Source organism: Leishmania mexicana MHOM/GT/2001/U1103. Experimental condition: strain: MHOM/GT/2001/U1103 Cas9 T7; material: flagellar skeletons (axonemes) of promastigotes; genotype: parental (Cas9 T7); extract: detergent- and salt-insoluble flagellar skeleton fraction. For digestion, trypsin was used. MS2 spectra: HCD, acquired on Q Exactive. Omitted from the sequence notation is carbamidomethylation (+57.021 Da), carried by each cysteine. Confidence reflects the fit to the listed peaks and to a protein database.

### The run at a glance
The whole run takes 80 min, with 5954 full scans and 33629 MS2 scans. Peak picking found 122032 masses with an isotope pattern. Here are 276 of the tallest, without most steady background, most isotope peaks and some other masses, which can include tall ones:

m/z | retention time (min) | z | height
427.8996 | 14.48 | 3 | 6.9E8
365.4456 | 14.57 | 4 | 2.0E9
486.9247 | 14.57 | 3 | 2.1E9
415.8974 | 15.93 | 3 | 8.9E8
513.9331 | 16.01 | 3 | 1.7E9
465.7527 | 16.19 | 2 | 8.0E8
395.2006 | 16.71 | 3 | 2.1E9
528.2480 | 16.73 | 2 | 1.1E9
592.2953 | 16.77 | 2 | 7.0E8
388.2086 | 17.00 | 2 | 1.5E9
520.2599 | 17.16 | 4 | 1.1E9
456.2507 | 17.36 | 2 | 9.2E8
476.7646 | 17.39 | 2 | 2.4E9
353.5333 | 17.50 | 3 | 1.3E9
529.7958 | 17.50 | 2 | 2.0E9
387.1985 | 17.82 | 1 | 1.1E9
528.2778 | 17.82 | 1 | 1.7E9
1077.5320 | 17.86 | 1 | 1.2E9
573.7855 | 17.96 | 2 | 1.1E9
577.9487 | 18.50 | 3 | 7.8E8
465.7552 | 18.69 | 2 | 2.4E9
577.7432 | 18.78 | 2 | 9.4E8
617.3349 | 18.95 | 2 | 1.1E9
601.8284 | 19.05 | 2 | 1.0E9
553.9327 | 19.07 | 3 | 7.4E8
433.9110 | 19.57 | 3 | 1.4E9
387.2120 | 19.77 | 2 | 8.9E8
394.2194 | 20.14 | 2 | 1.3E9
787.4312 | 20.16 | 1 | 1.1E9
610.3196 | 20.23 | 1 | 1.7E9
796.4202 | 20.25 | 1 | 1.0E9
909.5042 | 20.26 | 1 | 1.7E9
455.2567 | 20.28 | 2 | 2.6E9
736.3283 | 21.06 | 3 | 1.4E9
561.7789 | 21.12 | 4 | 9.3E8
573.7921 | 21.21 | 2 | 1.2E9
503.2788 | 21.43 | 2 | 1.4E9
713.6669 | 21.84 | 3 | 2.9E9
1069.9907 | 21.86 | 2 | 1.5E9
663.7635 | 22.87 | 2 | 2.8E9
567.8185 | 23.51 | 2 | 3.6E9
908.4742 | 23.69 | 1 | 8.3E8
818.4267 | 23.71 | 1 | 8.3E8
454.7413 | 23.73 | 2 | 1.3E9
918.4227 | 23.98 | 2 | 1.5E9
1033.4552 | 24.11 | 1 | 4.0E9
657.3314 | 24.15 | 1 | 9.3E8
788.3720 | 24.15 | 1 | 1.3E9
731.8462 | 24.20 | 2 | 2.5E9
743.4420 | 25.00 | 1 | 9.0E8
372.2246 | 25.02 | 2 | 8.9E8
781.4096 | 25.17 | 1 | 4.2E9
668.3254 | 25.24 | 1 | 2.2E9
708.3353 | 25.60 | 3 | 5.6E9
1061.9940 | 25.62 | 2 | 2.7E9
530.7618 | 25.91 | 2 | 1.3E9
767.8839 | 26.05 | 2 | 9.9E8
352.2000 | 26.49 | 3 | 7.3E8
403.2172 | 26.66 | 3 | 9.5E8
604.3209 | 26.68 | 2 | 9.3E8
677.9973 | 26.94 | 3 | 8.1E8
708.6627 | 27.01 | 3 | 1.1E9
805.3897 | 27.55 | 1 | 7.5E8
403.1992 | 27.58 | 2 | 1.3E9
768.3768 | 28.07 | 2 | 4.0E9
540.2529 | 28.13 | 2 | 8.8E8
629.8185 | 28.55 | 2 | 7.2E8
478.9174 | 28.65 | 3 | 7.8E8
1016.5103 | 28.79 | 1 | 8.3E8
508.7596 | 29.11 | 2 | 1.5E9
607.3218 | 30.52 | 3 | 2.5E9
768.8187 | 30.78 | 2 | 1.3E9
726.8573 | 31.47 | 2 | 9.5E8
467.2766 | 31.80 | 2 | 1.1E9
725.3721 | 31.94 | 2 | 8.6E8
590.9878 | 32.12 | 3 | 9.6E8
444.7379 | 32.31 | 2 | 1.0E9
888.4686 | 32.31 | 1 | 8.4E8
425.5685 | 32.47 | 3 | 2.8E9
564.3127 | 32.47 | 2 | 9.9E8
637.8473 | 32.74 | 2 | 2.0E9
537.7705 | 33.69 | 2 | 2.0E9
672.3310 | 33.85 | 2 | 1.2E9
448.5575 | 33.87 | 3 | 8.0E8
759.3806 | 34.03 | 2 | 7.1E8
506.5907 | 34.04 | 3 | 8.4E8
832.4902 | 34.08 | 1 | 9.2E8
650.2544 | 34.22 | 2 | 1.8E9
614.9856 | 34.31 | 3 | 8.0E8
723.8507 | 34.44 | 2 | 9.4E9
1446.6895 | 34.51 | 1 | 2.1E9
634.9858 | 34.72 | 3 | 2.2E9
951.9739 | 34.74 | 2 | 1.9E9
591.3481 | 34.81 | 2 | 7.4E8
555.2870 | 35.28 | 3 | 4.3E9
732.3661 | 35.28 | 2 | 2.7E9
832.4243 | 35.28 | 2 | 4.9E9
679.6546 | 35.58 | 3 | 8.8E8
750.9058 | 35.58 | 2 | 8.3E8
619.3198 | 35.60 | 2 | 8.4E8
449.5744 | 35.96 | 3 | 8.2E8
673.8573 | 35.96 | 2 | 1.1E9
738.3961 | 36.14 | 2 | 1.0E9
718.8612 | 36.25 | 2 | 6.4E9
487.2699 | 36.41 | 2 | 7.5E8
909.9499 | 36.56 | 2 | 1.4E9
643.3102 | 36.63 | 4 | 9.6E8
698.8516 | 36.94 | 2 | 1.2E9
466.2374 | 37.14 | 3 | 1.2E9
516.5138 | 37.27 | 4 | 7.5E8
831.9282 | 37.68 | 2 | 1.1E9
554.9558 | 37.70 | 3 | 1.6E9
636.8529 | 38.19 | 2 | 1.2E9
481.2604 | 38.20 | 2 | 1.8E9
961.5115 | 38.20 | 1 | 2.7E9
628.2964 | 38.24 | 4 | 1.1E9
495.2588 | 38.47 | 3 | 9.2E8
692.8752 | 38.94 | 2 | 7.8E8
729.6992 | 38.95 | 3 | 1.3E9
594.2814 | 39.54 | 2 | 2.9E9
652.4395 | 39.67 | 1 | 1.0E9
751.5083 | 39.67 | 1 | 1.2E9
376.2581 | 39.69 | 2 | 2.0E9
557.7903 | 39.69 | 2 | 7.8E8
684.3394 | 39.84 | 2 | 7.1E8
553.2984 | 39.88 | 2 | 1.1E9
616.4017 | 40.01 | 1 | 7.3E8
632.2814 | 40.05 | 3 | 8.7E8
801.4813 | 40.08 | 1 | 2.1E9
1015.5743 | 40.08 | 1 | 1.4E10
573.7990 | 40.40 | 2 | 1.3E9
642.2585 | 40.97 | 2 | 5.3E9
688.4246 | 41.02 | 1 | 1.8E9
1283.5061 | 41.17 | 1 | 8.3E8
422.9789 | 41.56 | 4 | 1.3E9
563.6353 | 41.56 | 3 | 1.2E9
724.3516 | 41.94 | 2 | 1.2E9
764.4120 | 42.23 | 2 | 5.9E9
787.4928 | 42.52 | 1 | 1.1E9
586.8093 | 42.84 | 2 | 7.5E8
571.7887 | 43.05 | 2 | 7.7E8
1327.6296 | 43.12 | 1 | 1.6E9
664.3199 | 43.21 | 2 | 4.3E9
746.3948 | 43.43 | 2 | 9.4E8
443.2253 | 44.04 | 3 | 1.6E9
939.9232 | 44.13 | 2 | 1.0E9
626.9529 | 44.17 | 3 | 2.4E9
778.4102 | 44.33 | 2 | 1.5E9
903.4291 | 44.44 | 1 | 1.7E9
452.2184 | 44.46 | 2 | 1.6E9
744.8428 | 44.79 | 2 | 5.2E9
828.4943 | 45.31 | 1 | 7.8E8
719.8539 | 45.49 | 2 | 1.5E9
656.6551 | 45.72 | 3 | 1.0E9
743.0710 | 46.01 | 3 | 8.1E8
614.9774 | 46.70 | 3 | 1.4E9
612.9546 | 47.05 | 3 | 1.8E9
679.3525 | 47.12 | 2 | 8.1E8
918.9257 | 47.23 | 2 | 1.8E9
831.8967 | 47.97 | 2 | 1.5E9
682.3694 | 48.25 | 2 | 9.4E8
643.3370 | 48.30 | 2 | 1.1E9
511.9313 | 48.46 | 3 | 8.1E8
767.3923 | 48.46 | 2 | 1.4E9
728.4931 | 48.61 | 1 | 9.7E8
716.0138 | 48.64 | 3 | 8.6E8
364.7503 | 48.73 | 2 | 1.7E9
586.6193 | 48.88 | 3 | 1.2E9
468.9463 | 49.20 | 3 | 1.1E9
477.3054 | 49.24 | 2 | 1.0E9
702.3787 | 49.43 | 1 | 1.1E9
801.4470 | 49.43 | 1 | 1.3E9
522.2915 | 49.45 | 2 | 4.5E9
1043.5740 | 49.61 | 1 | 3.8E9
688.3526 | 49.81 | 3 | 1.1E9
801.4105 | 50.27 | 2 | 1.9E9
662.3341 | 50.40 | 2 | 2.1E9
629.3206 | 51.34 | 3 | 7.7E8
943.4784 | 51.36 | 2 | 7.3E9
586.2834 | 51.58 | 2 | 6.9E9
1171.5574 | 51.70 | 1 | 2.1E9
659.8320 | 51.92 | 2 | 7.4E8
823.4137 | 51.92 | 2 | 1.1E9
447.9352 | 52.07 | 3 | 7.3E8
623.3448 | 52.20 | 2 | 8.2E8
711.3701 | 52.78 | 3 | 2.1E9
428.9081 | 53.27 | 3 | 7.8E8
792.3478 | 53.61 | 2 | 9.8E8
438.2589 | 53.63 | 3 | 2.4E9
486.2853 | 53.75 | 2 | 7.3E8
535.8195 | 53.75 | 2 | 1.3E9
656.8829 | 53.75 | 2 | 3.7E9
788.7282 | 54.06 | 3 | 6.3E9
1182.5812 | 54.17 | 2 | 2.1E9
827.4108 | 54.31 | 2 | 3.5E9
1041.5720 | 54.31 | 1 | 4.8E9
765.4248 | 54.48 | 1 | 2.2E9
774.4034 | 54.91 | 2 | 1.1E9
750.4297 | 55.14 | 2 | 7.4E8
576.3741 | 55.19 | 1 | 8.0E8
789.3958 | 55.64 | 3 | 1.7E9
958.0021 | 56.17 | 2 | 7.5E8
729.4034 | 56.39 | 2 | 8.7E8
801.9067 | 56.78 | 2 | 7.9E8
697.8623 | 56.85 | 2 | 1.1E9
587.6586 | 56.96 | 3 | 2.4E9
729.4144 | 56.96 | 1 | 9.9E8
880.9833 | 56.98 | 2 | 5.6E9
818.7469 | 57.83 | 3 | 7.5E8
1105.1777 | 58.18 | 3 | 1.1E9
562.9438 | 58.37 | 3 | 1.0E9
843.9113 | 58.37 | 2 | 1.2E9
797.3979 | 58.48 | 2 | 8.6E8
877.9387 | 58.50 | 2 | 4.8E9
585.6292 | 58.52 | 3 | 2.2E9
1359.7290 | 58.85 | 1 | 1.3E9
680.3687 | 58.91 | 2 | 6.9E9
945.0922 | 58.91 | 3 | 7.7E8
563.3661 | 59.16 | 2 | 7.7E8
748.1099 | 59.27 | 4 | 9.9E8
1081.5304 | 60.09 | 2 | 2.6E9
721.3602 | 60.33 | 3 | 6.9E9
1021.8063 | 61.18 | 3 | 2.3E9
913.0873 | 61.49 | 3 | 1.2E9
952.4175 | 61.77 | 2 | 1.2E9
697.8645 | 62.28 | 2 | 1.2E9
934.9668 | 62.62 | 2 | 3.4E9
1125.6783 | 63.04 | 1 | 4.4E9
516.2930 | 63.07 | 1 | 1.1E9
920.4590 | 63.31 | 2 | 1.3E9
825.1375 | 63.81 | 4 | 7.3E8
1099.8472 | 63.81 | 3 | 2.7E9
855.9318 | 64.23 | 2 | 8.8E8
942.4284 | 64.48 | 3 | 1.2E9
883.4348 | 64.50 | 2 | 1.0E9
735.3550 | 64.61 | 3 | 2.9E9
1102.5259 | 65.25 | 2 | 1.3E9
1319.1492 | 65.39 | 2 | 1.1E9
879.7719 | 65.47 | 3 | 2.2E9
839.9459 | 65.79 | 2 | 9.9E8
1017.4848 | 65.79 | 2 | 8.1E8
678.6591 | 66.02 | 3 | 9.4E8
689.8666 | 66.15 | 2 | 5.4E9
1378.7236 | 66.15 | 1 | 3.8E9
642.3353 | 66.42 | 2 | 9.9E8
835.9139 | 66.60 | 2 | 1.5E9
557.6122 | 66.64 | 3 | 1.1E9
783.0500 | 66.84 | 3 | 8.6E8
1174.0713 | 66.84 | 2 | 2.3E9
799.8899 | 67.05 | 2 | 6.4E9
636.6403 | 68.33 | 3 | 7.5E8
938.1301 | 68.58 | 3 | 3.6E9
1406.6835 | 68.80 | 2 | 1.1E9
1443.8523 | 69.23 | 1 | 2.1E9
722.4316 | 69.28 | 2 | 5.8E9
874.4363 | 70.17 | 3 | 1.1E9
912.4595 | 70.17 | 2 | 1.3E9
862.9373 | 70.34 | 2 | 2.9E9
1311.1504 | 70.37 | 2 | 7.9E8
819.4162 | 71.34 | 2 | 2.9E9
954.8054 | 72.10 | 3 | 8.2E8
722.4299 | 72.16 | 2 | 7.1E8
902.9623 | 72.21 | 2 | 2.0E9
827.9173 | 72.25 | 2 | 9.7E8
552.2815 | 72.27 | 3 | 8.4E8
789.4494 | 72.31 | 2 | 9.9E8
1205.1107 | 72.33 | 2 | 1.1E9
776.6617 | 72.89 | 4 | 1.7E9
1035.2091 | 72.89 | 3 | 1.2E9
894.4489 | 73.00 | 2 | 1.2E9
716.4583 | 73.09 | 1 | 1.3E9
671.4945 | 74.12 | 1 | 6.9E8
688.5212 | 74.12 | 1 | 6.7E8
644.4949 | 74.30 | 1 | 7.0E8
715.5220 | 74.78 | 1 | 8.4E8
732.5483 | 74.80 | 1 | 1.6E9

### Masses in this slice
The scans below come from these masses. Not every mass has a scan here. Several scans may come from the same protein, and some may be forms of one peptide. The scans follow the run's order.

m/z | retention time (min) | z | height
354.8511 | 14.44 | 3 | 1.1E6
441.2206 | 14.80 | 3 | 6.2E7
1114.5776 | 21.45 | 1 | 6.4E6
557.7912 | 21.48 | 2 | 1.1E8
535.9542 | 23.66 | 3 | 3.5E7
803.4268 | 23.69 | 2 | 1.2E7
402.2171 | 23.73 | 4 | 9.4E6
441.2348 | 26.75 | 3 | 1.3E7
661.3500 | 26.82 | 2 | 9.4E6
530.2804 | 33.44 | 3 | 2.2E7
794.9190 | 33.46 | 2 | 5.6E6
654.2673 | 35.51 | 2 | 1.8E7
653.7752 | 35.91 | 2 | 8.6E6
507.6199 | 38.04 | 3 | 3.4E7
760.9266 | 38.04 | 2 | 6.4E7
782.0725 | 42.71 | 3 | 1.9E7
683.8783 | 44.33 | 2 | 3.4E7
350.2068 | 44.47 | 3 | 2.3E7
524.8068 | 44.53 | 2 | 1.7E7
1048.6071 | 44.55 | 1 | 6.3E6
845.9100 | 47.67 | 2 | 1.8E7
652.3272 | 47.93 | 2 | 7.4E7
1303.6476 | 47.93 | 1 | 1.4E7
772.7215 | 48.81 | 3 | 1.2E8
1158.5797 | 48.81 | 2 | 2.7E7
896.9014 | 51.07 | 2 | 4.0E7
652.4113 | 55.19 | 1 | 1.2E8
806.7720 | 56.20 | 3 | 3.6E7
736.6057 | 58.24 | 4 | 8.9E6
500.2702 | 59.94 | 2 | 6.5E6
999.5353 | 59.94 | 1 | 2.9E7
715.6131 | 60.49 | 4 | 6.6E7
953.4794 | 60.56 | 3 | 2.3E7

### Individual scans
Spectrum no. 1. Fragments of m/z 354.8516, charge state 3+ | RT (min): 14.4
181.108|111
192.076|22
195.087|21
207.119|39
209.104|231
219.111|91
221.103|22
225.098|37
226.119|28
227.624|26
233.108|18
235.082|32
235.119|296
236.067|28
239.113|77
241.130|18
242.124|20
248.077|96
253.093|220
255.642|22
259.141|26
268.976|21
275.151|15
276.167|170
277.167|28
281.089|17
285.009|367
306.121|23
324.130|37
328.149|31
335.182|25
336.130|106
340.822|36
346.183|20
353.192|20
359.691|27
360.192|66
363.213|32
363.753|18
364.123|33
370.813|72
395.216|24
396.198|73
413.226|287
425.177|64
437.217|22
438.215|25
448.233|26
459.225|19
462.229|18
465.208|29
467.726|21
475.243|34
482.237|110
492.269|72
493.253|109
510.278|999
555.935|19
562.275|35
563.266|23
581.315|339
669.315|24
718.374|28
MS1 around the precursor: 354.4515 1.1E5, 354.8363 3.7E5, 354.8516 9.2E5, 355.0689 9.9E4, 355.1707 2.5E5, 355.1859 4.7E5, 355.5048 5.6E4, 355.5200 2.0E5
Interpretation: KTDHAPHTR (prob. 99%)
Identified fragments:
181.108  int(HA-28)
207.119  y3^2
209.104  int(HA)
221.103  int(HT-18)
225.098  int(DH-28)
233.108  b4-17^2
235.119  int(PH)
239.113  int(HT)
253.093  int(DH)
255.642  y4^2
259.141  y2-17
276.167  y2
324.130  int(DHA)
328.149  b3-17
359.691  y6^2
395.216  y3-18
396.198  y3-17
413.226  y3
425.177  int(TDHA)
465.208  b4-17
467.726  y8^2
482.237  b4
492.269  y4-18
493.253  y4-17
510.278  y4
581.315  y5
718.374  y6

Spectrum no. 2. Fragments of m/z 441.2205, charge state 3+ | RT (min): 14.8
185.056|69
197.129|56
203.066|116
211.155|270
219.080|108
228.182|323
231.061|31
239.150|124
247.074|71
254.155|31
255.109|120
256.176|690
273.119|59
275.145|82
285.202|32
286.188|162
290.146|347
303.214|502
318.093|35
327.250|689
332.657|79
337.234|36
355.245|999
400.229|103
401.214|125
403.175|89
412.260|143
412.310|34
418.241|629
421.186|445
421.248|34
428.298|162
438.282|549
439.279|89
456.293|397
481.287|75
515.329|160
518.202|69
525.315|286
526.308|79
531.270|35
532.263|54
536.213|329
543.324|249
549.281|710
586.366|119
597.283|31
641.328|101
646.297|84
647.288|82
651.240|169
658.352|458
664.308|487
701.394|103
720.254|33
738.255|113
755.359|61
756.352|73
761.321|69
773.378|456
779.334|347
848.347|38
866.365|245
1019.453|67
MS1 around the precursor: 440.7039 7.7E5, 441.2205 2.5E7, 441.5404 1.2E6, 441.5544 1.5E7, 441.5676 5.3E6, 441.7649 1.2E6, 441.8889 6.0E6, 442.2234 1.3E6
Interpretation: RVVTSDDMDRK (prob. 90%)
Identified fragments:
185.056  int(SD-18)
203.066  int(SD)
219.080  int(DM-28)
228.182  a2
231.061  int(DD)
239.150  b2-17
247.074  int(DM)
256.176  b2
275.145  y4^2
285.202  y2-18
286.188  y2-17
303.214  y2
318.093  int(SDD)
327.250  a3
332.657  y5^2
337.234  b3-18
355.245  b3
400.229  y3-18
401.214  y3-17
403.175  int(MDR)
418.241  y3
428.298  a4
438.282  b4-18
456.293  b4
515.329  a5
518.202  int(DMDR)
525.315  b5-18
531.270  y4-18
543.324  b5
549.281  y4
641.328  b6-17
646.297  y5-18
647.288  y5-17
658.352  b6
664.308  y5
756.352  b7-17
761.321  y6-18
773.378  b7
779.334  y6
866.365  y7
1019.453  b9

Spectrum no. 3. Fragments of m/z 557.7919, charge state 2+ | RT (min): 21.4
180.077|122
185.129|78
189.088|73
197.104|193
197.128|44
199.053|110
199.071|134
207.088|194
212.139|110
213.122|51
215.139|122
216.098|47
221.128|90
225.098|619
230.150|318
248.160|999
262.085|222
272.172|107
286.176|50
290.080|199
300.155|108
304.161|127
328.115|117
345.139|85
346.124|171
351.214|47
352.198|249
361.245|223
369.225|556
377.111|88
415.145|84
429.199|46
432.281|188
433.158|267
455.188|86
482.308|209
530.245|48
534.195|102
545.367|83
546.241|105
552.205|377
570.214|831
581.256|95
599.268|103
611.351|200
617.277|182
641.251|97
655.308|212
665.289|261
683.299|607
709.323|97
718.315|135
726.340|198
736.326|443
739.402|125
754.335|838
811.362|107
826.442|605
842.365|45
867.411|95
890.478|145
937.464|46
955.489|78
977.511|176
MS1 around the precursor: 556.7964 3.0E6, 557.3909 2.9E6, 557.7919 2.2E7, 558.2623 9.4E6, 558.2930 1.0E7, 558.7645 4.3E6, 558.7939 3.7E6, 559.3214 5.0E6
Interpretation: HSTEDIAITK (prob. 99%)
Identified fragments:
185.129  int(IA)
189.088  int(ST)
197.104  a2
197.128  int(IT-18)
207.088  b2-18
215.139  int(IT)
225.098  b2
230.150  y2-18
248.160  y2
286.176  int(AIT)
300.155  int(DIA)
328.115  int(TED-18)
346.124  int(TED)
361.245  y3
429.199  int(EDIA)
432.281  y4
433.158  int(STED)
455.188  b4
545.367  y5
552.205  b5-18
570.214  b5
665.289  b6-18
683.299  b6
726.340  a7
736.326  b7-18
754.335  b7
867.411  b8
890.478  y8
977.511  y9
Probable co-eluting peptide: CESQELPPR/2 at m/z 558.26, with y2 272.172, b2 290.080, y3 369.225, b3 377.111, y4 482.308, y5 611.351, y7 826.442, y8 955.489

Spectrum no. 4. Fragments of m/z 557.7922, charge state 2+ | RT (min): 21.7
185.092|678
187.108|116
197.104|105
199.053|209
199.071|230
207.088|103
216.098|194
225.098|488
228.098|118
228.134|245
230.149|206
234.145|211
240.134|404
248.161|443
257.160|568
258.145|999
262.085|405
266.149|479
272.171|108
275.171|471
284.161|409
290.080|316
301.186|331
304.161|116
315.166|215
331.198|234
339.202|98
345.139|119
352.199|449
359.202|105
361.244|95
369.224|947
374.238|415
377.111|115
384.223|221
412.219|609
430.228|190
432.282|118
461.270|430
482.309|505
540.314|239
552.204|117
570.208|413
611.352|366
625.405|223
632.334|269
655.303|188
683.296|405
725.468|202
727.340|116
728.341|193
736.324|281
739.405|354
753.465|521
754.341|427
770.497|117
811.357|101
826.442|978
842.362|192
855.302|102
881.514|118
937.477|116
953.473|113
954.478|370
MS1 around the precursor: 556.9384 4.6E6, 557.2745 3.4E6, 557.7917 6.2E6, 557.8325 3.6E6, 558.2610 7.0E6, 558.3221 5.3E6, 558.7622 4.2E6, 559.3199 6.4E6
The same precursor as scan 3 and at about the same time. Recurring here: that scan's b2, b5, b6, b7, y2, y3 and y4.
Interpretation: HSTEDIAITK (prob. 99%)
Identified fragments:
197.104  a2
207.088  b2-18
225.098  b2
230.149  y2-18
248.161  y2
361.244  y3
432.282  y4
552.204  b5-18
570.208  b5
655.303  a6
683.296  b6
736.324  b7-18
754.341  b7
Probable co-eluting peptide: CESQELPPR/2 at m/z 558.26, with y2 272.171, b2 290.080, y3 369.224, b3 377.111, y4 482.309, y5 611.352, y6 739.405, y7 826.442

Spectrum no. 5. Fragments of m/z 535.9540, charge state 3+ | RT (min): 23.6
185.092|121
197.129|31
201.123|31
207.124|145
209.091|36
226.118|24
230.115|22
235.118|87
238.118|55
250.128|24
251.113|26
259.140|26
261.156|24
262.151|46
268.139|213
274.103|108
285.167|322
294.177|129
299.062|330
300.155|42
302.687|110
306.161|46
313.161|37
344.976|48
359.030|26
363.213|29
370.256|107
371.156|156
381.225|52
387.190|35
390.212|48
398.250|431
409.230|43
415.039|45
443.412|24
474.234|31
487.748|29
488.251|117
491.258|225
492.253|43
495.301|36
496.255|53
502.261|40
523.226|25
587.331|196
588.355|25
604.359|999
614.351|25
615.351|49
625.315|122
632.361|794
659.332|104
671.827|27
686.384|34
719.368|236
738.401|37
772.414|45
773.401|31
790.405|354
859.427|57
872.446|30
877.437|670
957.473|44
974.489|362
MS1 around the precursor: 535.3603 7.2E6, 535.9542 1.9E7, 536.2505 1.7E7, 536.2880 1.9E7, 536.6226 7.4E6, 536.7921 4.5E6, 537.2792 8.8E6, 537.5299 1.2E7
Interpretation: QRIPHPSADLTQSR (prob. 99%)
Identified fragments:
185.092  int(PS)
207.124  int(PH-28)
230.115  int(TQ)
235.118  int(PH)
262.151  y2
268.139  b2-17
274.103  int(SAD)
285.167  b2
300.155  int(ADL)
370.256  a3
371.156  int(PSAD)
381.225  b3-17
387.190  y7-17^2
390.212  y3
398.250  b3
474.234  y4-17
487.748  y9^2
491.258  y4
495.301  b4
614.351  b5-18
632.361  b5
719.368  y6
790.405  y7
859.427  y8-18
877.437  y8
974.489  y9

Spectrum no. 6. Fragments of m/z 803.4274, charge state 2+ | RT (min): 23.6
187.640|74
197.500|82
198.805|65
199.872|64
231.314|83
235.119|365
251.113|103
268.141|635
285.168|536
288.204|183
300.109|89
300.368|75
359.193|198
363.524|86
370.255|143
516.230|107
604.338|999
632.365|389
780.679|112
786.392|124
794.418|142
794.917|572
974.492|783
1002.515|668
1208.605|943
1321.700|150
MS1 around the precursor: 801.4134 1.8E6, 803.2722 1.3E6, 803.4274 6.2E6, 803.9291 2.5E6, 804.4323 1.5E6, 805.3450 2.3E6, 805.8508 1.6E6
Same neutral mass as scan 5, at another charge and at about the same time. Shared peaks include that scan's b2, b5 and y9.
Interpretation: QRIPHPSADLTQSR (prob. 90%)
Identified fragments:
235.119  int(PH)
268.141  b2-17
285.168  b2
370.255  a3
604.338  y5
632.365  b5
794.418  precursor-18^2
794.917  precursor-17^2
974.492  y9
1002.515  b9
1208.605  y11
1321.700  y12

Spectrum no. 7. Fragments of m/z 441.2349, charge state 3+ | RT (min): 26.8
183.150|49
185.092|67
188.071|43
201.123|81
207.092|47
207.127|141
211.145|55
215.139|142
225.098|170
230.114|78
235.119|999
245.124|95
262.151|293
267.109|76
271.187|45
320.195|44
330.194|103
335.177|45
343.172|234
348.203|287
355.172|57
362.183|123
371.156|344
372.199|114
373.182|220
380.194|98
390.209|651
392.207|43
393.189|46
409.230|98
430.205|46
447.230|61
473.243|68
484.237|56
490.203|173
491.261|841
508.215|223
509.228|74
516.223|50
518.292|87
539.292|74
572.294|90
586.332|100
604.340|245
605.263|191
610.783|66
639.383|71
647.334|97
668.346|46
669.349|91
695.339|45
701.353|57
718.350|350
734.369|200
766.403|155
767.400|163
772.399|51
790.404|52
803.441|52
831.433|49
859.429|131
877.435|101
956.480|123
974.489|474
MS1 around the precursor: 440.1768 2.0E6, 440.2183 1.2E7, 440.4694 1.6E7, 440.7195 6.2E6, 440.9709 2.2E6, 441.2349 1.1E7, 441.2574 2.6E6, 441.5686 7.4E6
Compared with scan 5, this peptide measures about 284.16 Da lighter. The peaks in common include that scan's y2, y3, y4, y7, y8 and y9. Moved by the same mass: scan 5's b4 to 211.145 (b2 here), b5 to 348.203 (b3 here).
Interpretation: IPHPSADLTQSR (prob. 99%)
Identified fragments:
183.150  a2
185.092  int(PS)
211.145  b2
215.139  int(LT)
230.114  int(TQ)
235.119  int(PH)
245.124  y2-17
262.151  y2
330.194  b3-18
348.203  b3
371.156  int(PSAD)
372.199  y3-18
373.182  y3-17
390.209  y3
393.189  int(HPSA)
473.243  y4-18
484.237  int(PSADL)
491.261  y4
586.332  y5-18
604.340  y5
605.263  int(PHPSAD)
701.353  y6-18
718.350  b7
772.399  y7-18
790.404  y7
803.441  a8
831.433  b8
859.429  y8-18
877.435  y8
956.480  y9-18
974.489  y9

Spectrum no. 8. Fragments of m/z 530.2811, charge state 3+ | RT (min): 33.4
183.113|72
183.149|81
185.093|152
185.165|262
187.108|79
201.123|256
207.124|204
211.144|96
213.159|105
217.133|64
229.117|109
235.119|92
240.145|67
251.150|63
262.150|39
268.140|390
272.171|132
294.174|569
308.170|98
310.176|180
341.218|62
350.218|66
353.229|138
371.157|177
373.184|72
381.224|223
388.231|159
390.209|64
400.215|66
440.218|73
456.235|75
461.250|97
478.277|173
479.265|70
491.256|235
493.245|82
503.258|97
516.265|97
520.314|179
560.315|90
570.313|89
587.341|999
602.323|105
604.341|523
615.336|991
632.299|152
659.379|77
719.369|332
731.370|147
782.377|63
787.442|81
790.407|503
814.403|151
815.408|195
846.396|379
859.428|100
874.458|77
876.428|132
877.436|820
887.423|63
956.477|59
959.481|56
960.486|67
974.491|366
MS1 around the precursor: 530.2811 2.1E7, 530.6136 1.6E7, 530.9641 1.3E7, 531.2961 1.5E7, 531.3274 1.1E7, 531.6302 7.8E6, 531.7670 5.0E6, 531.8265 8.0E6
Compared with scan 5, the neutral mass is about 17.02 Da lighter. Recurring here: scan 5's y2, y3, y4, y6, y7, y8 and y9. Moved by the same mass: that scan's b2 to 268.140, b3 to 381.224, b4 to 478.277, b5 to 615.336.
Interpretation: (pyro)-QRIPHPSADLTQSR (prob. 99%)
Identified fragments:
183.149  int(IP-28)
185.093  int(PS)
201.123  int(DL-28)
207.124  int(PH-28)
211.144  int(IP)
229.117  int(DL)
235.119  int(PH)
240.145  a2
262.150  y2
268.140  b2
308.170  b5^2
353.229  a3
371.157  int(PSAD)
373.184  y3-17
381.224  b3
390.209  y3
400.215  b7^2
461.250  b4-17
478.277  b4
491.256  y4
493.245  b9^2
587.341  a5
604.341  y5
615.336  b5
719.369  y6
790.407  y7
859.428  y8-18
877.436  y8
956.477  y9-18
974.491  y9

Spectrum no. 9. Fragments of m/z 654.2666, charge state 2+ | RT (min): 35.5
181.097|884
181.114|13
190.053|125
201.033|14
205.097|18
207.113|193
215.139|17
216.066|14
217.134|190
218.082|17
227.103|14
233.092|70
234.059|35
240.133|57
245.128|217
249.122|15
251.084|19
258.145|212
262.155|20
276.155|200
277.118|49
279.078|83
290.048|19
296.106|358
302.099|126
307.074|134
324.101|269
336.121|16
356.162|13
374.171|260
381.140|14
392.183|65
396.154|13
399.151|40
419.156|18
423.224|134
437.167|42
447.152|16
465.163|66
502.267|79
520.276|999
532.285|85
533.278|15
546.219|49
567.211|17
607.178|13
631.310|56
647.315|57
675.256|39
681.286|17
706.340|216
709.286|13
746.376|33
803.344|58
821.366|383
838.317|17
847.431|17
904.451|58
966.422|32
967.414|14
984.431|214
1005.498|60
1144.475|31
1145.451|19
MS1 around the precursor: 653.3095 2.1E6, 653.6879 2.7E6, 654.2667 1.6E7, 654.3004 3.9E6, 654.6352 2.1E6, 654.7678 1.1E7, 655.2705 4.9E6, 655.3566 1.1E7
Interpretation: YCYN(deam)GEPFEK (prob. 99%)
Identified fragments:
217.134  int(PF-28)
227.103  int(EP)
245.128  int(PF)
249.122  int(FE-28)
258.145  y2-18
276.155  y2
277.118  int(FE)
296.106  a2
302.099  int(N(deam)GE)
324.101  b2
336.121  int(YN(deam)G)
356.162  int(EPF-18)
374.171  int(EPF)
399.151  int(N(deam)GEP)
423.224  y3
465.163  int(YN(deam)GE)
502.267  y4-18
520.276  y4
631.310  y5-18
706.340  y6
821.366  y7
966.422  y8-18
984.431  y8

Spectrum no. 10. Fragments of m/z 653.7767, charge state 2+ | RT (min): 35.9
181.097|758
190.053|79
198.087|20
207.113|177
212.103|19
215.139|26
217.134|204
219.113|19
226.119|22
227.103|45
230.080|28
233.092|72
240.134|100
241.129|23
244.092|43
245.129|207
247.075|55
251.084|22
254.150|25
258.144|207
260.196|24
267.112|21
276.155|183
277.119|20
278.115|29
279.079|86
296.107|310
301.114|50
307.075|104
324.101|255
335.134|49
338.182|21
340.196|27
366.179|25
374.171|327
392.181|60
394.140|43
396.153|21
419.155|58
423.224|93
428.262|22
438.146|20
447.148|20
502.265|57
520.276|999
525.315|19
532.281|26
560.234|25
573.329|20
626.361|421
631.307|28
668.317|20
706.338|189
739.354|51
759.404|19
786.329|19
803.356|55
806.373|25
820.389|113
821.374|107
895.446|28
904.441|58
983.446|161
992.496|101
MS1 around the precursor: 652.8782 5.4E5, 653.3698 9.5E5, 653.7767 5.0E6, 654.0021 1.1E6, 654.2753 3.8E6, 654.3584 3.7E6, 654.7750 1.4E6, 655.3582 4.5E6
Against scan 9, the neutral mass is about 0.98 Da lighter. The peaks in common include scan 9's b2, y2, y3, y4 and y6. Shifted by that mass: that scan's y7 to 820.389, y8 to 983.446.
Interpretation: YCYNGEPFEK (prob. 99%)
Identified fragments:
217.134  int(PF-28)
227.103  int(EP)
245.129  int(PF)
258.144  y2-18
276.155  y2
277.119  int(FE)
278.115  int(YN)
296.107  a2
301.114  int(NGE)
324.101  b2
335.134  int(YNG)
374.171  int(EPF)
423.224  y3
438.146  int(CYN)
502.265  y4-18
520.276  y4
631.307  y5-18
706.338  y6
803.356  y7-17
820.389  y7
983.446  y8

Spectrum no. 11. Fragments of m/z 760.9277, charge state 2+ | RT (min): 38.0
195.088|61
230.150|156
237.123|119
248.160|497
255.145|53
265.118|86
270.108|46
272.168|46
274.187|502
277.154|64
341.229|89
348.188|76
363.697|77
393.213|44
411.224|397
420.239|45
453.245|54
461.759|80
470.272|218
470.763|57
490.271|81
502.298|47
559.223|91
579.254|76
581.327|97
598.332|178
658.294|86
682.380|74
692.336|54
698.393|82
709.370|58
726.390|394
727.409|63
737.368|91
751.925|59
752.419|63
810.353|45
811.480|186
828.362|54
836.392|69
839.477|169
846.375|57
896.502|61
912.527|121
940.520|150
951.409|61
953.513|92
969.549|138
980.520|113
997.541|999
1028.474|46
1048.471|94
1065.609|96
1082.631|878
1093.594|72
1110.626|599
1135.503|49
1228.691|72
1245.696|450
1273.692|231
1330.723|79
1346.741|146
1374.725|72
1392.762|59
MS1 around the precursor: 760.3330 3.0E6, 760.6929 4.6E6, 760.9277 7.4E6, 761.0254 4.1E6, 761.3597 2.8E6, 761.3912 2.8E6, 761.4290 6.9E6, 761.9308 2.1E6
Interpretation: RAIEQQLTGIYTK (prob. 99%)
Identified fragments:
230.150  y2-18
237.123  int(YT-28)
248.160  y2
265.118  int(YT)
277.154  int(IY)
341.229  b3
363.697  b6^2
393.213  y3-18
411.224  y3
420.239  b7^2
453.245  b4-17
461.759  b8-18^2
470.272  b4
470.763  b8^2
490.271  b9-18^2
581.327  y5
598.332  b5
682.380  y6
698.393  a6
709.370  b6-17
726.390  b6
751.925  precursor-18^2
752.419  precursor-17^2
811.480  a7
839.477  b7
912.527  a8
940.520  b8
969.549  a9
980.520  b9-17
997.541  b9
1082.631  a10
1093.594  b10-17
1110.626  b10
1245.696  a11
1273.692  b11
1346.741  y12-18
1374.725  b12
Probable co-eluting peptide: GHSNYVSTVTVSPDGSLCASGGK/3 at m/z 760.69, with b2 195.088, y4 348.188, b5 559.223, y6 579.254, b6 658.294, y7 692.336, y9 836.392, b8 846.375, y11 1048.471, y12 1135.503

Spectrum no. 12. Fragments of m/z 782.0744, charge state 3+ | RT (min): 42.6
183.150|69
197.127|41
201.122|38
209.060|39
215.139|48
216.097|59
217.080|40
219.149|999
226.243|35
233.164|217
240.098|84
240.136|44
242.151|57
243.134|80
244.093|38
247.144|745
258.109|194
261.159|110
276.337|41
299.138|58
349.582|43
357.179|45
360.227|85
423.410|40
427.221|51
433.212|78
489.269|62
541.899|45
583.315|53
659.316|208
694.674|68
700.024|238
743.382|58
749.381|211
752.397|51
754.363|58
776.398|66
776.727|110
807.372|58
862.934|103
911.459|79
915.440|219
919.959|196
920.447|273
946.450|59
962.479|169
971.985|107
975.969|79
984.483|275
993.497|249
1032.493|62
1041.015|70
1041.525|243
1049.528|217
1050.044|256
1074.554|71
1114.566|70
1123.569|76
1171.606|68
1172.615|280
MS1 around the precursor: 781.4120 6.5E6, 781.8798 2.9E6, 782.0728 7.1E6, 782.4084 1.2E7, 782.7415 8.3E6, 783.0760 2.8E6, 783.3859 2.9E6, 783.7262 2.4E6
Interpretation: VFLENNTIEIAERRPENSGR (prob. 65%)
Identified fragments:
197.127  int(TI-18)
215.139  int(TI)
216.097  int(NT)
219.149  a2
233.164  int(FL-28)
243.134  int(LE)
244.093  int(EN)
247.144  b2
261.159  int(FL)
357.179  int(LEN)
360.227  b3
433.212  y4
489.269  b4
659.316  y6
700.024  y18^3
776.398  precursor-17^3
776.727  precursor-17^3 M+1
862.934  y15-17^2
919.959  y16-17^2
984.483  y17-17^2
1041.015  y18-17^2
1049.528  y18^2
1114.566  y19-17^2
1171.606  y10

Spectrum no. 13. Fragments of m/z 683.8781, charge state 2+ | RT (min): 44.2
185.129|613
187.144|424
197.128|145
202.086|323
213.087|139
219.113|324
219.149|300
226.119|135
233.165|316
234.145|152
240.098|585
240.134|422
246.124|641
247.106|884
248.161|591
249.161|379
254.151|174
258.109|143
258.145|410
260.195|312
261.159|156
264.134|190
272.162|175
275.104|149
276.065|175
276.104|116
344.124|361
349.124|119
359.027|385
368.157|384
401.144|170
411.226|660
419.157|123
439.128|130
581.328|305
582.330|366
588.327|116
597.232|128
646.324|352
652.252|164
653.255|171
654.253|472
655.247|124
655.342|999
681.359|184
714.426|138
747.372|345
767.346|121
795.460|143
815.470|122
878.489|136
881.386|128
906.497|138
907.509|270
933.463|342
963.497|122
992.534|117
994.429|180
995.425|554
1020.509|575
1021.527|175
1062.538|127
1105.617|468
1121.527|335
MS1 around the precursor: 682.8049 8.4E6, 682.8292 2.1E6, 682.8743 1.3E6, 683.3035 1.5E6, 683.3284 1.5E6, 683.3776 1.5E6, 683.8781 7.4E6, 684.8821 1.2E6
Interpretation: AIEQQLTGIYTK at M+2 (prob. 65%)
Identified fragments:
185.129  b2
248.161  y2
411.226  y3
581.328  y5
582.330  y5 M+1
795.460  y7
906.497  y8-17

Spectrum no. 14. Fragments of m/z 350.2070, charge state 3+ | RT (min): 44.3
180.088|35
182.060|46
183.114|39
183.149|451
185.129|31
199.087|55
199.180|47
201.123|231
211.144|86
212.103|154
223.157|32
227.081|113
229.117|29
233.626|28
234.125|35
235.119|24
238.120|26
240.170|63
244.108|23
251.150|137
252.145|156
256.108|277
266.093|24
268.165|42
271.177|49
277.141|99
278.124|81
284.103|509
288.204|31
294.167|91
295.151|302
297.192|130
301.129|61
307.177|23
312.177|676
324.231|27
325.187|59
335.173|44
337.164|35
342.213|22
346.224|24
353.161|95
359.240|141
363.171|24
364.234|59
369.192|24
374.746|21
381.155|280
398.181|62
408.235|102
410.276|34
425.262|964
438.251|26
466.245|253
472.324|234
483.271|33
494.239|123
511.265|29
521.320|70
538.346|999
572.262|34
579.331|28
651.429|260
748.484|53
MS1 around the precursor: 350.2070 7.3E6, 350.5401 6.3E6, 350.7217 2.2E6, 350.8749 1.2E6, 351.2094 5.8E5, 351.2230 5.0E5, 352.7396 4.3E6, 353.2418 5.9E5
Interpretation: WGGPILIHR (prob. 99%)
Identified fragments:
183.149  int(PI-28)
211.144  int(PI)
212.103  int(GGP)
223.157  int(IH-28)
244.108  b2
251.150  int(IH)
268.165  int(GPI)
294.167  y2-18
295.151  y2-17
301.129  b3
312.177  y2
325.187  int(GGPI)
364.234  int(LIH)
374.746  y6^2
398.181  b4
408.235  y3-17
425.262  y3
483.271  a5
511.265  b5
521.320  y4-17
538.346  y4
651.429  y5
748.484  y6

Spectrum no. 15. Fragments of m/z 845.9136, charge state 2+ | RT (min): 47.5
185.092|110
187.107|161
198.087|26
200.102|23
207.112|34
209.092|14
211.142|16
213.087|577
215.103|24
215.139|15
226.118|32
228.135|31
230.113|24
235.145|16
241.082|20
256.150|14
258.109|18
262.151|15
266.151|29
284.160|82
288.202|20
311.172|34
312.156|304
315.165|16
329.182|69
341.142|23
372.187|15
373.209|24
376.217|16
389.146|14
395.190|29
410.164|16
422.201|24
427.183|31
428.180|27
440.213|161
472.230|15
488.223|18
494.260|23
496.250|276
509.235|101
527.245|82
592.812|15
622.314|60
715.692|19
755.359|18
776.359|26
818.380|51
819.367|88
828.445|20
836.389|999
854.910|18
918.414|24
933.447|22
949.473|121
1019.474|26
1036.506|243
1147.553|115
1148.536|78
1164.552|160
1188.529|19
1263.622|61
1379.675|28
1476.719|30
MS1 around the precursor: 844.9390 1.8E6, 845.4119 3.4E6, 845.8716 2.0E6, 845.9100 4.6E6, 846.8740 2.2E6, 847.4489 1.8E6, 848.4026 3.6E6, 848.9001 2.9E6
Interpretation: DVPDVQSIPQDSFSR at M+1 (prob. 99%)
Identified fragments:
185.092  int(PD-28)
187.107  a2
211.142  int(IP)
213.087  int(PD)
215.103  b2
226.118  int(PQ)
228.135  int(VQ)
262.151  y2
284.160  a3
311.172  int(QSI-18)
312.156  b3
315.165  int(VQS)
329.182  int(QSI)
427.183  b4
428.180  int(PQDS)
440.213  int(PDVQ)
496.250  y4
527.245  int(PDVQS)
818.380  y7-18
819.367  y7-17
836.389  y7
949.473  y8
1019.474  y9-17
1036.506  y9
1263.622  y11

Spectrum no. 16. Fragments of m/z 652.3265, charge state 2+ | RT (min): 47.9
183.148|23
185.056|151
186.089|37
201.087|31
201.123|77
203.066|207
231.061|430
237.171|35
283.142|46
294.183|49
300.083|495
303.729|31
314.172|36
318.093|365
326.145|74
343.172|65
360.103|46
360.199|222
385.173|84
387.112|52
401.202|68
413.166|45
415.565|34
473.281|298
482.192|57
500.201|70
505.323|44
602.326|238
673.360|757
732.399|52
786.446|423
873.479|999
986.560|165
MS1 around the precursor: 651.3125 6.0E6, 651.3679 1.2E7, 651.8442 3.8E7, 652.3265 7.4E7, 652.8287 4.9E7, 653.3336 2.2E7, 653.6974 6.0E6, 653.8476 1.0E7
Interpretation: DDSLSIAEIGQR (prob. 99%)
Identified fragments:
186.089  int(GQ)
201.087  int(AE)
201.123  int(SL)
203.066  a2
231.061  b2
300.083  b3-18
314.172  int(IAE)
318.093  b3
343.172  y3-17
360.199  y3
401.202  int(SIAE)
413.166  b4-18
473.281  y4
500.201  b5-18
602.326  y5
673.360  y6
786.446  y7
873.479  y8
986.560  y9

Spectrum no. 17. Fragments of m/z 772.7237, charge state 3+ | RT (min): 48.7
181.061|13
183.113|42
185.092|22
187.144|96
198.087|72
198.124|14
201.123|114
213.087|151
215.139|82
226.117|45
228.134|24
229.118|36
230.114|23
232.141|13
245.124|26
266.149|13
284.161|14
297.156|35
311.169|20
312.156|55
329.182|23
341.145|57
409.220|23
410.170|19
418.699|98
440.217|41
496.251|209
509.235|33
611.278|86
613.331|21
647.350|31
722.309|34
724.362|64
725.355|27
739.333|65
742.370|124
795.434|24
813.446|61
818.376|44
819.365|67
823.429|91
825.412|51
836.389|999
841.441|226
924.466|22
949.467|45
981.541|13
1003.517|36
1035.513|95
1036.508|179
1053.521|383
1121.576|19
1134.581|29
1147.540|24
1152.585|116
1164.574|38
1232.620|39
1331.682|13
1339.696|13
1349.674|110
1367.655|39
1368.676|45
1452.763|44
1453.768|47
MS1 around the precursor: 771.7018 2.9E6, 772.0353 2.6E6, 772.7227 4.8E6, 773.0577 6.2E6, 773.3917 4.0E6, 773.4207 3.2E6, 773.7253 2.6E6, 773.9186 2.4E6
Interpretation: EVLERDVPDVQSIPQDSFSR (prob. 99%)
Identified fragments:
185.092  int(PD-28)
198.124  int(PQ-28)
201.123  a2
213.087  int(PD)
226.117  int(PQ)
228.134  int(VQ)
229.118  b2
245.124  y2-17
311.169  int(QSI-18)
312.156  int(DVP)
329.182  int(QSI)
341.145  int(PQD)
409.220  y3
418.699  y7^2
440.217  int(PDVQ)
496.251  y4
611.278  y5
722.309  y6-17
724.362  b6-18
725.355  b6-17
739.333  y6
742.370  b6
813.446  a7
818.376  y7-18
819.365  y7-17
823.429  b7-18
836.389  y7
841.441  b7
949.467  y8
1035.513  b9-18
1036.508  y9
1053.521  b9
1134.581  b10-18
1147.540  y10-17
1152.585  b10
1164.574  y10
1349.674  b12-18

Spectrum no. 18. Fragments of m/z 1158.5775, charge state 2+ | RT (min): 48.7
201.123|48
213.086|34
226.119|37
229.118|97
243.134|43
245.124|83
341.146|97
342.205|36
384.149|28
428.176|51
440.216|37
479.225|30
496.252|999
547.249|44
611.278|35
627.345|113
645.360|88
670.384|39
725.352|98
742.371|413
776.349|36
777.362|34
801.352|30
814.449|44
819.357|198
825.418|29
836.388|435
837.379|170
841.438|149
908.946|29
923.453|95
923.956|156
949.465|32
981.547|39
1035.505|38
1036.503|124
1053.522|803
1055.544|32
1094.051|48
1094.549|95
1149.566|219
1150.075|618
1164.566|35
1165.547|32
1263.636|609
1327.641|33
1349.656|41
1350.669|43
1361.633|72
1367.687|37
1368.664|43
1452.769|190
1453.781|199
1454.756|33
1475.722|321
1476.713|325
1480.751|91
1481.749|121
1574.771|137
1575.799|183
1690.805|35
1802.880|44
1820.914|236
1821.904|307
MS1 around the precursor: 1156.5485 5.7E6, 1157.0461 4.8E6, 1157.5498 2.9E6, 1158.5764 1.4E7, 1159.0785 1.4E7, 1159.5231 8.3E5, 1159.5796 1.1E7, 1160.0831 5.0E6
The same neutral mass as scan 17, at another charge and at about the same time. Shared peaks include scan 17's b7, b9, y4, y5, y7, y8, y9 and y10.
Interpretation: EVLERDVPDVQSIPQDSFSR (prob. 99%)
Identified fragments:
201.123  a2
213.086  int(PD)
226.119  int(PQ)
229.118  b2
243.134  int(LE)
245.124  y2-17
341.146  int(PQD)
342.205  b3
428.176  int(PQDS)
440.216  int(PDVQ)
479.225  y4-17
496.252  y4
611.278  y5
627.345  b5
725.352  b6-17
742.371  b6
819.357  y7-17
836.388  y7
841.438  b7
923.453  y16^2
923.956  y16^2 M+1
949.465  y8
1035.505  b9-18
1036.503  y9
1053.522  b9
1094.051  y19^2
1094.549  y19^2 M+1
1149.566  precursor-18^2
1150.075  precursor-17^2
1164.566  y10
1263.636  y11
1349.656  b12-18
1350.669  b12-17
1361.633  y12-17
1367.687  b12
1452.769  a13
1453.781  a13 M+1
1475.722  y13
1476.713  y13 M+1
1480.751  b13
1481.749  b13 M+1
1574.771  y14
1802.880  b16-18
1820.914  b16
1821.904  b16 M+1

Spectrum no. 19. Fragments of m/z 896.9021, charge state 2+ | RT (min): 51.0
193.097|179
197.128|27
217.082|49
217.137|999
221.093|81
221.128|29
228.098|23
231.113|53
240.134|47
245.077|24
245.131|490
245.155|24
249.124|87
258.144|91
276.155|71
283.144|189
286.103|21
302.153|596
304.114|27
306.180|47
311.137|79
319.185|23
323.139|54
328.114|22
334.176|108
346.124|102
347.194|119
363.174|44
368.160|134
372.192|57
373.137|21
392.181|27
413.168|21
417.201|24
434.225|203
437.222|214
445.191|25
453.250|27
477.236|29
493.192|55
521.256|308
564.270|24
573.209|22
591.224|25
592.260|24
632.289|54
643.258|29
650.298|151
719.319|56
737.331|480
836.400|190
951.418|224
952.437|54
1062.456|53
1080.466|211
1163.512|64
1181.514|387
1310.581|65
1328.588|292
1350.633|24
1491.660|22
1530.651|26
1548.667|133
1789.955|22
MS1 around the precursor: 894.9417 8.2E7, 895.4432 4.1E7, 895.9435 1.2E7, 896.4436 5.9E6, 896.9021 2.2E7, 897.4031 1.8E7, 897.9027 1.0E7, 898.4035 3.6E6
Interpretation: MLGYFTEDVSESSAEK (prob. 99%)
Identified fragments:
193.097  int(GY-28)
217.082  int(SE)
217.137  a2
221.093  int(GY)
221.128  int(FT-28)
231.113  int(FT-18)
245.077  int(ED)
245.131  b2
249.124  int(FT)
258.144  y2-18
276.155  y2
283.144  int(YF-28)
286.103  int(SES-18)
302.153  b3
304.114  int(SES)
311.137  int(YF)
328.114  int(TED-18)
334.176  int(LGY)
346.124  int(TED)
347.194  y3
368.160  int(GYF)
417.201  y4-17
434.225  y4
445.191  int(TEDV)
493.192  int(FTED)
521.256  y5
632.289  y6-18
650.298  y6
719.319  y7-18
737.331  y7
836.400  y8
951.418  y9
1062.456  y10-18
1080.466  y10
1163.512  y11-18
1181.514  y11
1310.581  y12-18
1328.588  y12
1491.660  y13
1530.651  y14-18
1548.667  y14

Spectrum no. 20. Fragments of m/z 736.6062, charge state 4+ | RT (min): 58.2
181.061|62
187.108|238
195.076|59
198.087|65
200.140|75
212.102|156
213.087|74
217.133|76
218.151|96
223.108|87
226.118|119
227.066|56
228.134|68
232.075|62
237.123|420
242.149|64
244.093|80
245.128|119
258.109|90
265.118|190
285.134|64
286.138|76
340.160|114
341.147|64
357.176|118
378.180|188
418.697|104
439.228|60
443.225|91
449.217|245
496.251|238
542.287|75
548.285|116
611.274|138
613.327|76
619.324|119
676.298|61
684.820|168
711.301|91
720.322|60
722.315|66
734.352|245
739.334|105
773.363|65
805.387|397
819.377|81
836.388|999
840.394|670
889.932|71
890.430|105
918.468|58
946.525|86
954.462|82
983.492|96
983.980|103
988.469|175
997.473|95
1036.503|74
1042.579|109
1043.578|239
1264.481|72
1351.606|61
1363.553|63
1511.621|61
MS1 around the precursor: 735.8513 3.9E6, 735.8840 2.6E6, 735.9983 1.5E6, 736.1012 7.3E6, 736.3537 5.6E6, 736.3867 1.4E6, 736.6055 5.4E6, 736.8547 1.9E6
Interpretation: CYFREVLERDVPDVQSIPQDSFSR at M+1 (prob. 55%); or CYFREVLERDVPDVQ(deam)SIPQDSFSR (prob. 35%)
The 1 Da shift has two readings: isotope or deamidation.
Identified fragments under the best match:
341.147  int(PQD)
418.697  y7^2
496.251  y4
611.274  y5
684.820  b10^2
722.315  y6-17
734.352  b11^2
739.334  y6
836.388  y7
840.394  b13^2
889.932  b14^2
890.430  b14^2 M+1
988.469  b16-18^2
997.473  b16^2
1036.503  y9
1351.606  b10-17

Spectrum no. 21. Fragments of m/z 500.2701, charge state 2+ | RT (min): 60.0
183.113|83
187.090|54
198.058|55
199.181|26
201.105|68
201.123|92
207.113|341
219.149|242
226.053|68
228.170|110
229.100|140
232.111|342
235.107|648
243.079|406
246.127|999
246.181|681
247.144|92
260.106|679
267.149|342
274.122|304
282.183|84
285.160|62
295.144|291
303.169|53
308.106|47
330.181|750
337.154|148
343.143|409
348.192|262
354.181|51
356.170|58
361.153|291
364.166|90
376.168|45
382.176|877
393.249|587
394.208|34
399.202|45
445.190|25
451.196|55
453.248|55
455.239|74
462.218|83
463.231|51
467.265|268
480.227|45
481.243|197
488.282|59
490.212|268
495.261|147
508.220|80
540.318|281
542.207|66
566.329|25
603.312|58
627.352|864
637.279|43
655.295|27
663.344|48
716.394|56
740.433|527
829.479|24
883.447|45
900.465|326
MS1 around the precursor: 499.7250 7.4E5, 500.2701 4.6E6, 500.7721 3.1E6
Interpretation: VCISFFVK (prob. 99%)
Identified fragments:
228.170  y2-18
232.111  a2
246.181  y2
260.106  b2
330.181  int(ISF-18)
343.143  int(CIS-18)
348.192  int(ISF)
361.153  int(CIS)
364.166  int(SFF-18)
382.176  int(SFF)
393.249  y3
481.243  int(SFFV)
495.261  int(ISFF)
508.220  int(CISF)
540.318  y4
627.352  y5
740.433  y6
900.465  y7

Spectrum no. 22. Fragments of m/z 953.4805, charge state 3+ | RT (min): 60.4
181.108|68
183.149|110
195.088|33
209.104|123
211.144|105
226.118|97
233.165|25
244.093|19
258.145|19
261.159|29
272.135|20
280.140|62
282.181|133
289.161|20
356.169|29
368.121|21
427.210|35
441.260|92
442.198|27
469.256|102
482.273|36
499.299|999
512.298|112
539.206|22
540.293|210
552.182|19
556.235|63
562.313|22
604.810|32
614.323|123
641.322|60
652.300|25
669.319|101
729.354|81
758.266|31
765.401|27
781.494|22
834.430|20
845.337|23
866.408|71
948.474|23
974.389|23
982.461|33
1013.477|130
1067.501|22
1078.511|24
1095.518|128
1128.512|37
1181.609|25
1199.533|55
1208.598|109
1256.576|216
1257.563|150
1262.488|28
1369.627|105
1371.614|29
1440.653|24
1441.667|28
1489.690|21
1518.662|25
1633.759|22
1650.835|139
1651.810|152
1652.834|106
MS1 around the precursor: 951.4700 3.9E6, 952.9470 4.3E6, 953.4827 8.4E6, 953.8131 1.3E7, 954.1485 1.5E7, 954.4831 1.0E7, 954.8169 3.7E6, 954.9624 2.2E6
Interpretation: LFAHAPQSENLPLAIGADFHDDPINR (prob. 99%)
Identified fragments:
181.108  int(AH-28)
183.149  int(LP-28)
209.104  int(AH)
211.144  int(LP)
226.118  int(PQ)
233.165  a2
244.093  int(EN)
261.159  b2
272.135  y2-17
280.140  int(AHA)
282.181  int(PLA)
289.161  y2
356.169  y6-18^2
368.121  int(HDD)
427.210  int(FAHA)
441.260  a4
469.256  b4
482.273  y4-17
499.299  y4
512.298  a5
540.293  b5
556.235  y9-17^2
604.810  b11^2
614.323  y5
669.319  int(PQSENL)
729.354  y6
765.401  b7
834.430  b8-18
866.408  y7
1013.477  y8
1078.511  b10-17
1095.518  b10
1128.512  y9
1199.533  y10
1208.598  b11
1256.576  y11
1369.627  y12
1650.835  y15

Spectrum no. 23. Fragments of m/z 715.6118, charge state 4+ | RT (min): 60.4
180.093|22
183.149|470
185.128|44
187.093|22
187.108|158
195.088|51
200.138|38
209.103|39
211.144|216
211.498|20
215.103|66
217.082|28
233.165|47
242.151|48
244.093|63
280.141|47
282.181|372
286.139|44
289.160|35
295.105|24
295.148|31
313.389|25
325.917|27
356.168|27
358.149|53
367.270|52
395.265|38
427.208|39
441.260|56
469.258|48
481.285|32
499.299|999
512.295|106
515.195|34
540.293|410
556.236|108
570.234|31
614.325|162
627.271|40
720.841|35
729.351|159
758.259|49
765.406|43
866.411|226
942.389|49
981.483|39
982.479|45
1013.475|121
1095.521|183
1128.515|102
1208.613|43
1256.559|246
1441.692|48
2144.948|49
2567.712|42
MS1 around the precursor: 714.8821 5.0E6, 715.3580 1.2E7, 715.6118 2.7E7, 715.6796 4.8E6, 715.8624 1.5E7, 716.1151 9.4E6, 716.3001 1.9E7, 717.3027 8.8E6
Interpretation: LFAHAPQSENLPLAIGADFHDDPINR at M+1 (prob. 99%)
Identified fragments:
183.149  int(LP-28)
185.128  int(LA)
209.103  int(AH)
211.144  int(LP)
217.082  int(SE)
233.165  a2
242.151  int(AIG)
244.093  int(EN)
280.141  int(AHA)
282.181  int(PLA)
289.160  y2
356.168  y6-18^2
395.265  int(LPLA)
427.208  int(FAHA)
441.260  a4
469.258  b4
481.285  y4-18
499.299  y4
512.295  a5
540.293  b5
556.236  y9-17^2
614.325  y5
720.841  y13^2
729.351  y6
765.406  b7
866.411  y7
981.483  b9
982.479  b9 M+1
1013.475  y8
1095.521  b10
1128.515  y9
1208.613  b11
1256.559  y11

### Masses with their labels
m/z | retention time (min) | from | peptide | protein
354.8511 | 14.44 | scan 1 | KTDHAPHTR | EF-hand domain-containing family member C2 (E9AXM7)
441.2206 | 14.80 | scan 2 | RVVTSDDMDRK | EF-hand domain-containing family member C2 (E9AXM7)
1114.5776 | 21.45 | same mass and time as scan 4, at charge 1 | HSTEDIAITK | EF-hand domain-containing family member C2 (E9AXM7)
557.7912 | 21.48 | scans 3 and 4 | HSTEDIAITK | EF-hand domain-containing family member C2 (E9AXM7)
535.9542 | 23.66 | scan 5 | QRIPHPSADLTQSR | EF-hand domain-containing family member C2 (E9AXM7)
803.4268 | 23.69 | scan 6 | QRIPHPSADLTQSR | EF-hand domain-containing family member C2 (E9AXM7)
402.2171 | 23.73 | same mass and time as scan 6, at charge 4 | QRIPHPSADLTQSR | EF-hand domain-containing family member C2 (E9AXM7)
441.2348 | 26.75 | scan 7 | IPHPSADLTQSR | EF-hand domain-containing family member C2 (E9AXM7)
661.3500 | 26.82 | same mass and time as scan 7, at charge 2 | IPHPSADLTQSR | EF-hand domain-containing family member C2 (E9AXM7)
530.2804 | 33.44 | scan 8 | (pyro)-QRIPHPSADLTQSR | EF-hand domain-containing family member C2 (E9AXM7)
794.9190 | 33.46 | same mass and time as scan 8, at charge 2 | (pyro)-QRIPHPSADLTQSR | EF-hand domain-containing family member C2 (E9AXM7)
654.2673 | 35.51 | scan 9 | YCYN(deam)GEPFEK | EF-hand domain-containing family member C2 (E9AXM7)
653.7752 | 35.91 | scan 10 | YCYNGEPFEK | EF-hand domain-containing family member C2 (E9AXM7)
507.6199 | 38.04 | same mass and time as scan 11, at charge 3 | RAIEQQLTGIYTK | EF-hand domain-containing family member C2 (E9AXM7)
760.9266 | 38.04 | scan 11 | RAIEQQLTGIYTK | EF-hand domain-containing family member C2 (E9AXM7)
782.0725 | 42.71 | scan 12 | VFLENNTIEIAERRPENSGR (uncertain) | EF-hand domain-containing family member C2 (E9AXM7), if the peptide is right
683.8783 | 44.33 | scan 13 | AIEQQLTGIYTK at M+2 (uncertain) | EF-hand domain-containing family member C2 (E9AXM7), if the peptide is right
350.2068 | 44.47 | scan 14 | WGGPILIHR | EF-hand domain-containing family member C2 (E9AXM7)
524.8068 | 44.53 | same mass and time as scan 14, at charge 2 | WGGPILIHR | EF-hand domain-containing family member C2 (E9AXM7)
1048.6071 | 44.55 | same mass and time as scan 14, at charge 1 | WGGPILIHR | EF-hand domain-containing family member C2 (E9AXM7)
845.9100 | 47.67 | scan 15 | DVPDVQSIPQDSFSR at M+1 | EF-hand domain-containing family member C2 (E9AXM7)
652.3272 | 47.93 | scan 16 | DDSLSIAEIGQR | EF-hand domain-containing family member C2 (E9AXM7)
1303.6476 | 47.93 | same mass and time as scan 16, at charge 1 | DDSLSIAEIGQR | EF-hand domain-containing family member C2 (E9AXM7)
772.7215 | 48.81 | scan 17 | EVLERDVPDVQSIPQDSFSR | EF-hand domain-containing family member C2 (E9AXM7)
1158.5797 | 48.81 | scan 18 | EVLERDVPDVQSIPQDSFSR | EF-hand domain-containing family member C2 (E9AXM7)
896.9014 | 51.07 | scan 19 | MLGYFTEDVSESSAEK | EF-hand domain-containing family member C2 (E9AXM7)
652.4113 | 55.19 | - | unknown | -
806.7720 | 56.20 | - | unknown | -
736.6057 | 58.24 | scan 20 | CYFREVLERDVPDVQSIPQDSFSR at M+1 (uncertain) | EF-hand domain-containing family member C2 (E9AXM7)
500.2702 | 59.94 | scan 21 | VCISFFVK | EF-hand domain-containing family member C2 (E9AXM7)
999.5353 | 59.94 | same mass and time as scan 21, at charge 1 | VCISFFVK | EF-hand domain-containing family member C2 (E9AXM7)
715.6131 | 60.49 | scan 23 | LFAHAPQSENLPLAIGADFHDDPINR at M+1 | EF-hand domain-containing family member C2 (E9AXM7)
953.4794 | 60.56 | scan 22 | LFAHAPQSENLPLAIGADFHDDPINR | EF-hand domain-containing family member C2 (E9AXM7)

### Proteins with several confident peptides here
- Scans 1, 2, 3, 4, 5, 6, 7, 8, 9, 10, 11, 14, 15, 16, 17, 18, 19, 20, 21, 22 and 23: 15 peptides of EF-hand domain-containing family member C2 (LMXM_25_1460, E9AXM7). These scans cover residues 13-38, 52-70, 106-121, 127-146, 201-224, 236-269 and 323-345 of its 773 residues. Scans 12 and 13 may belong here too.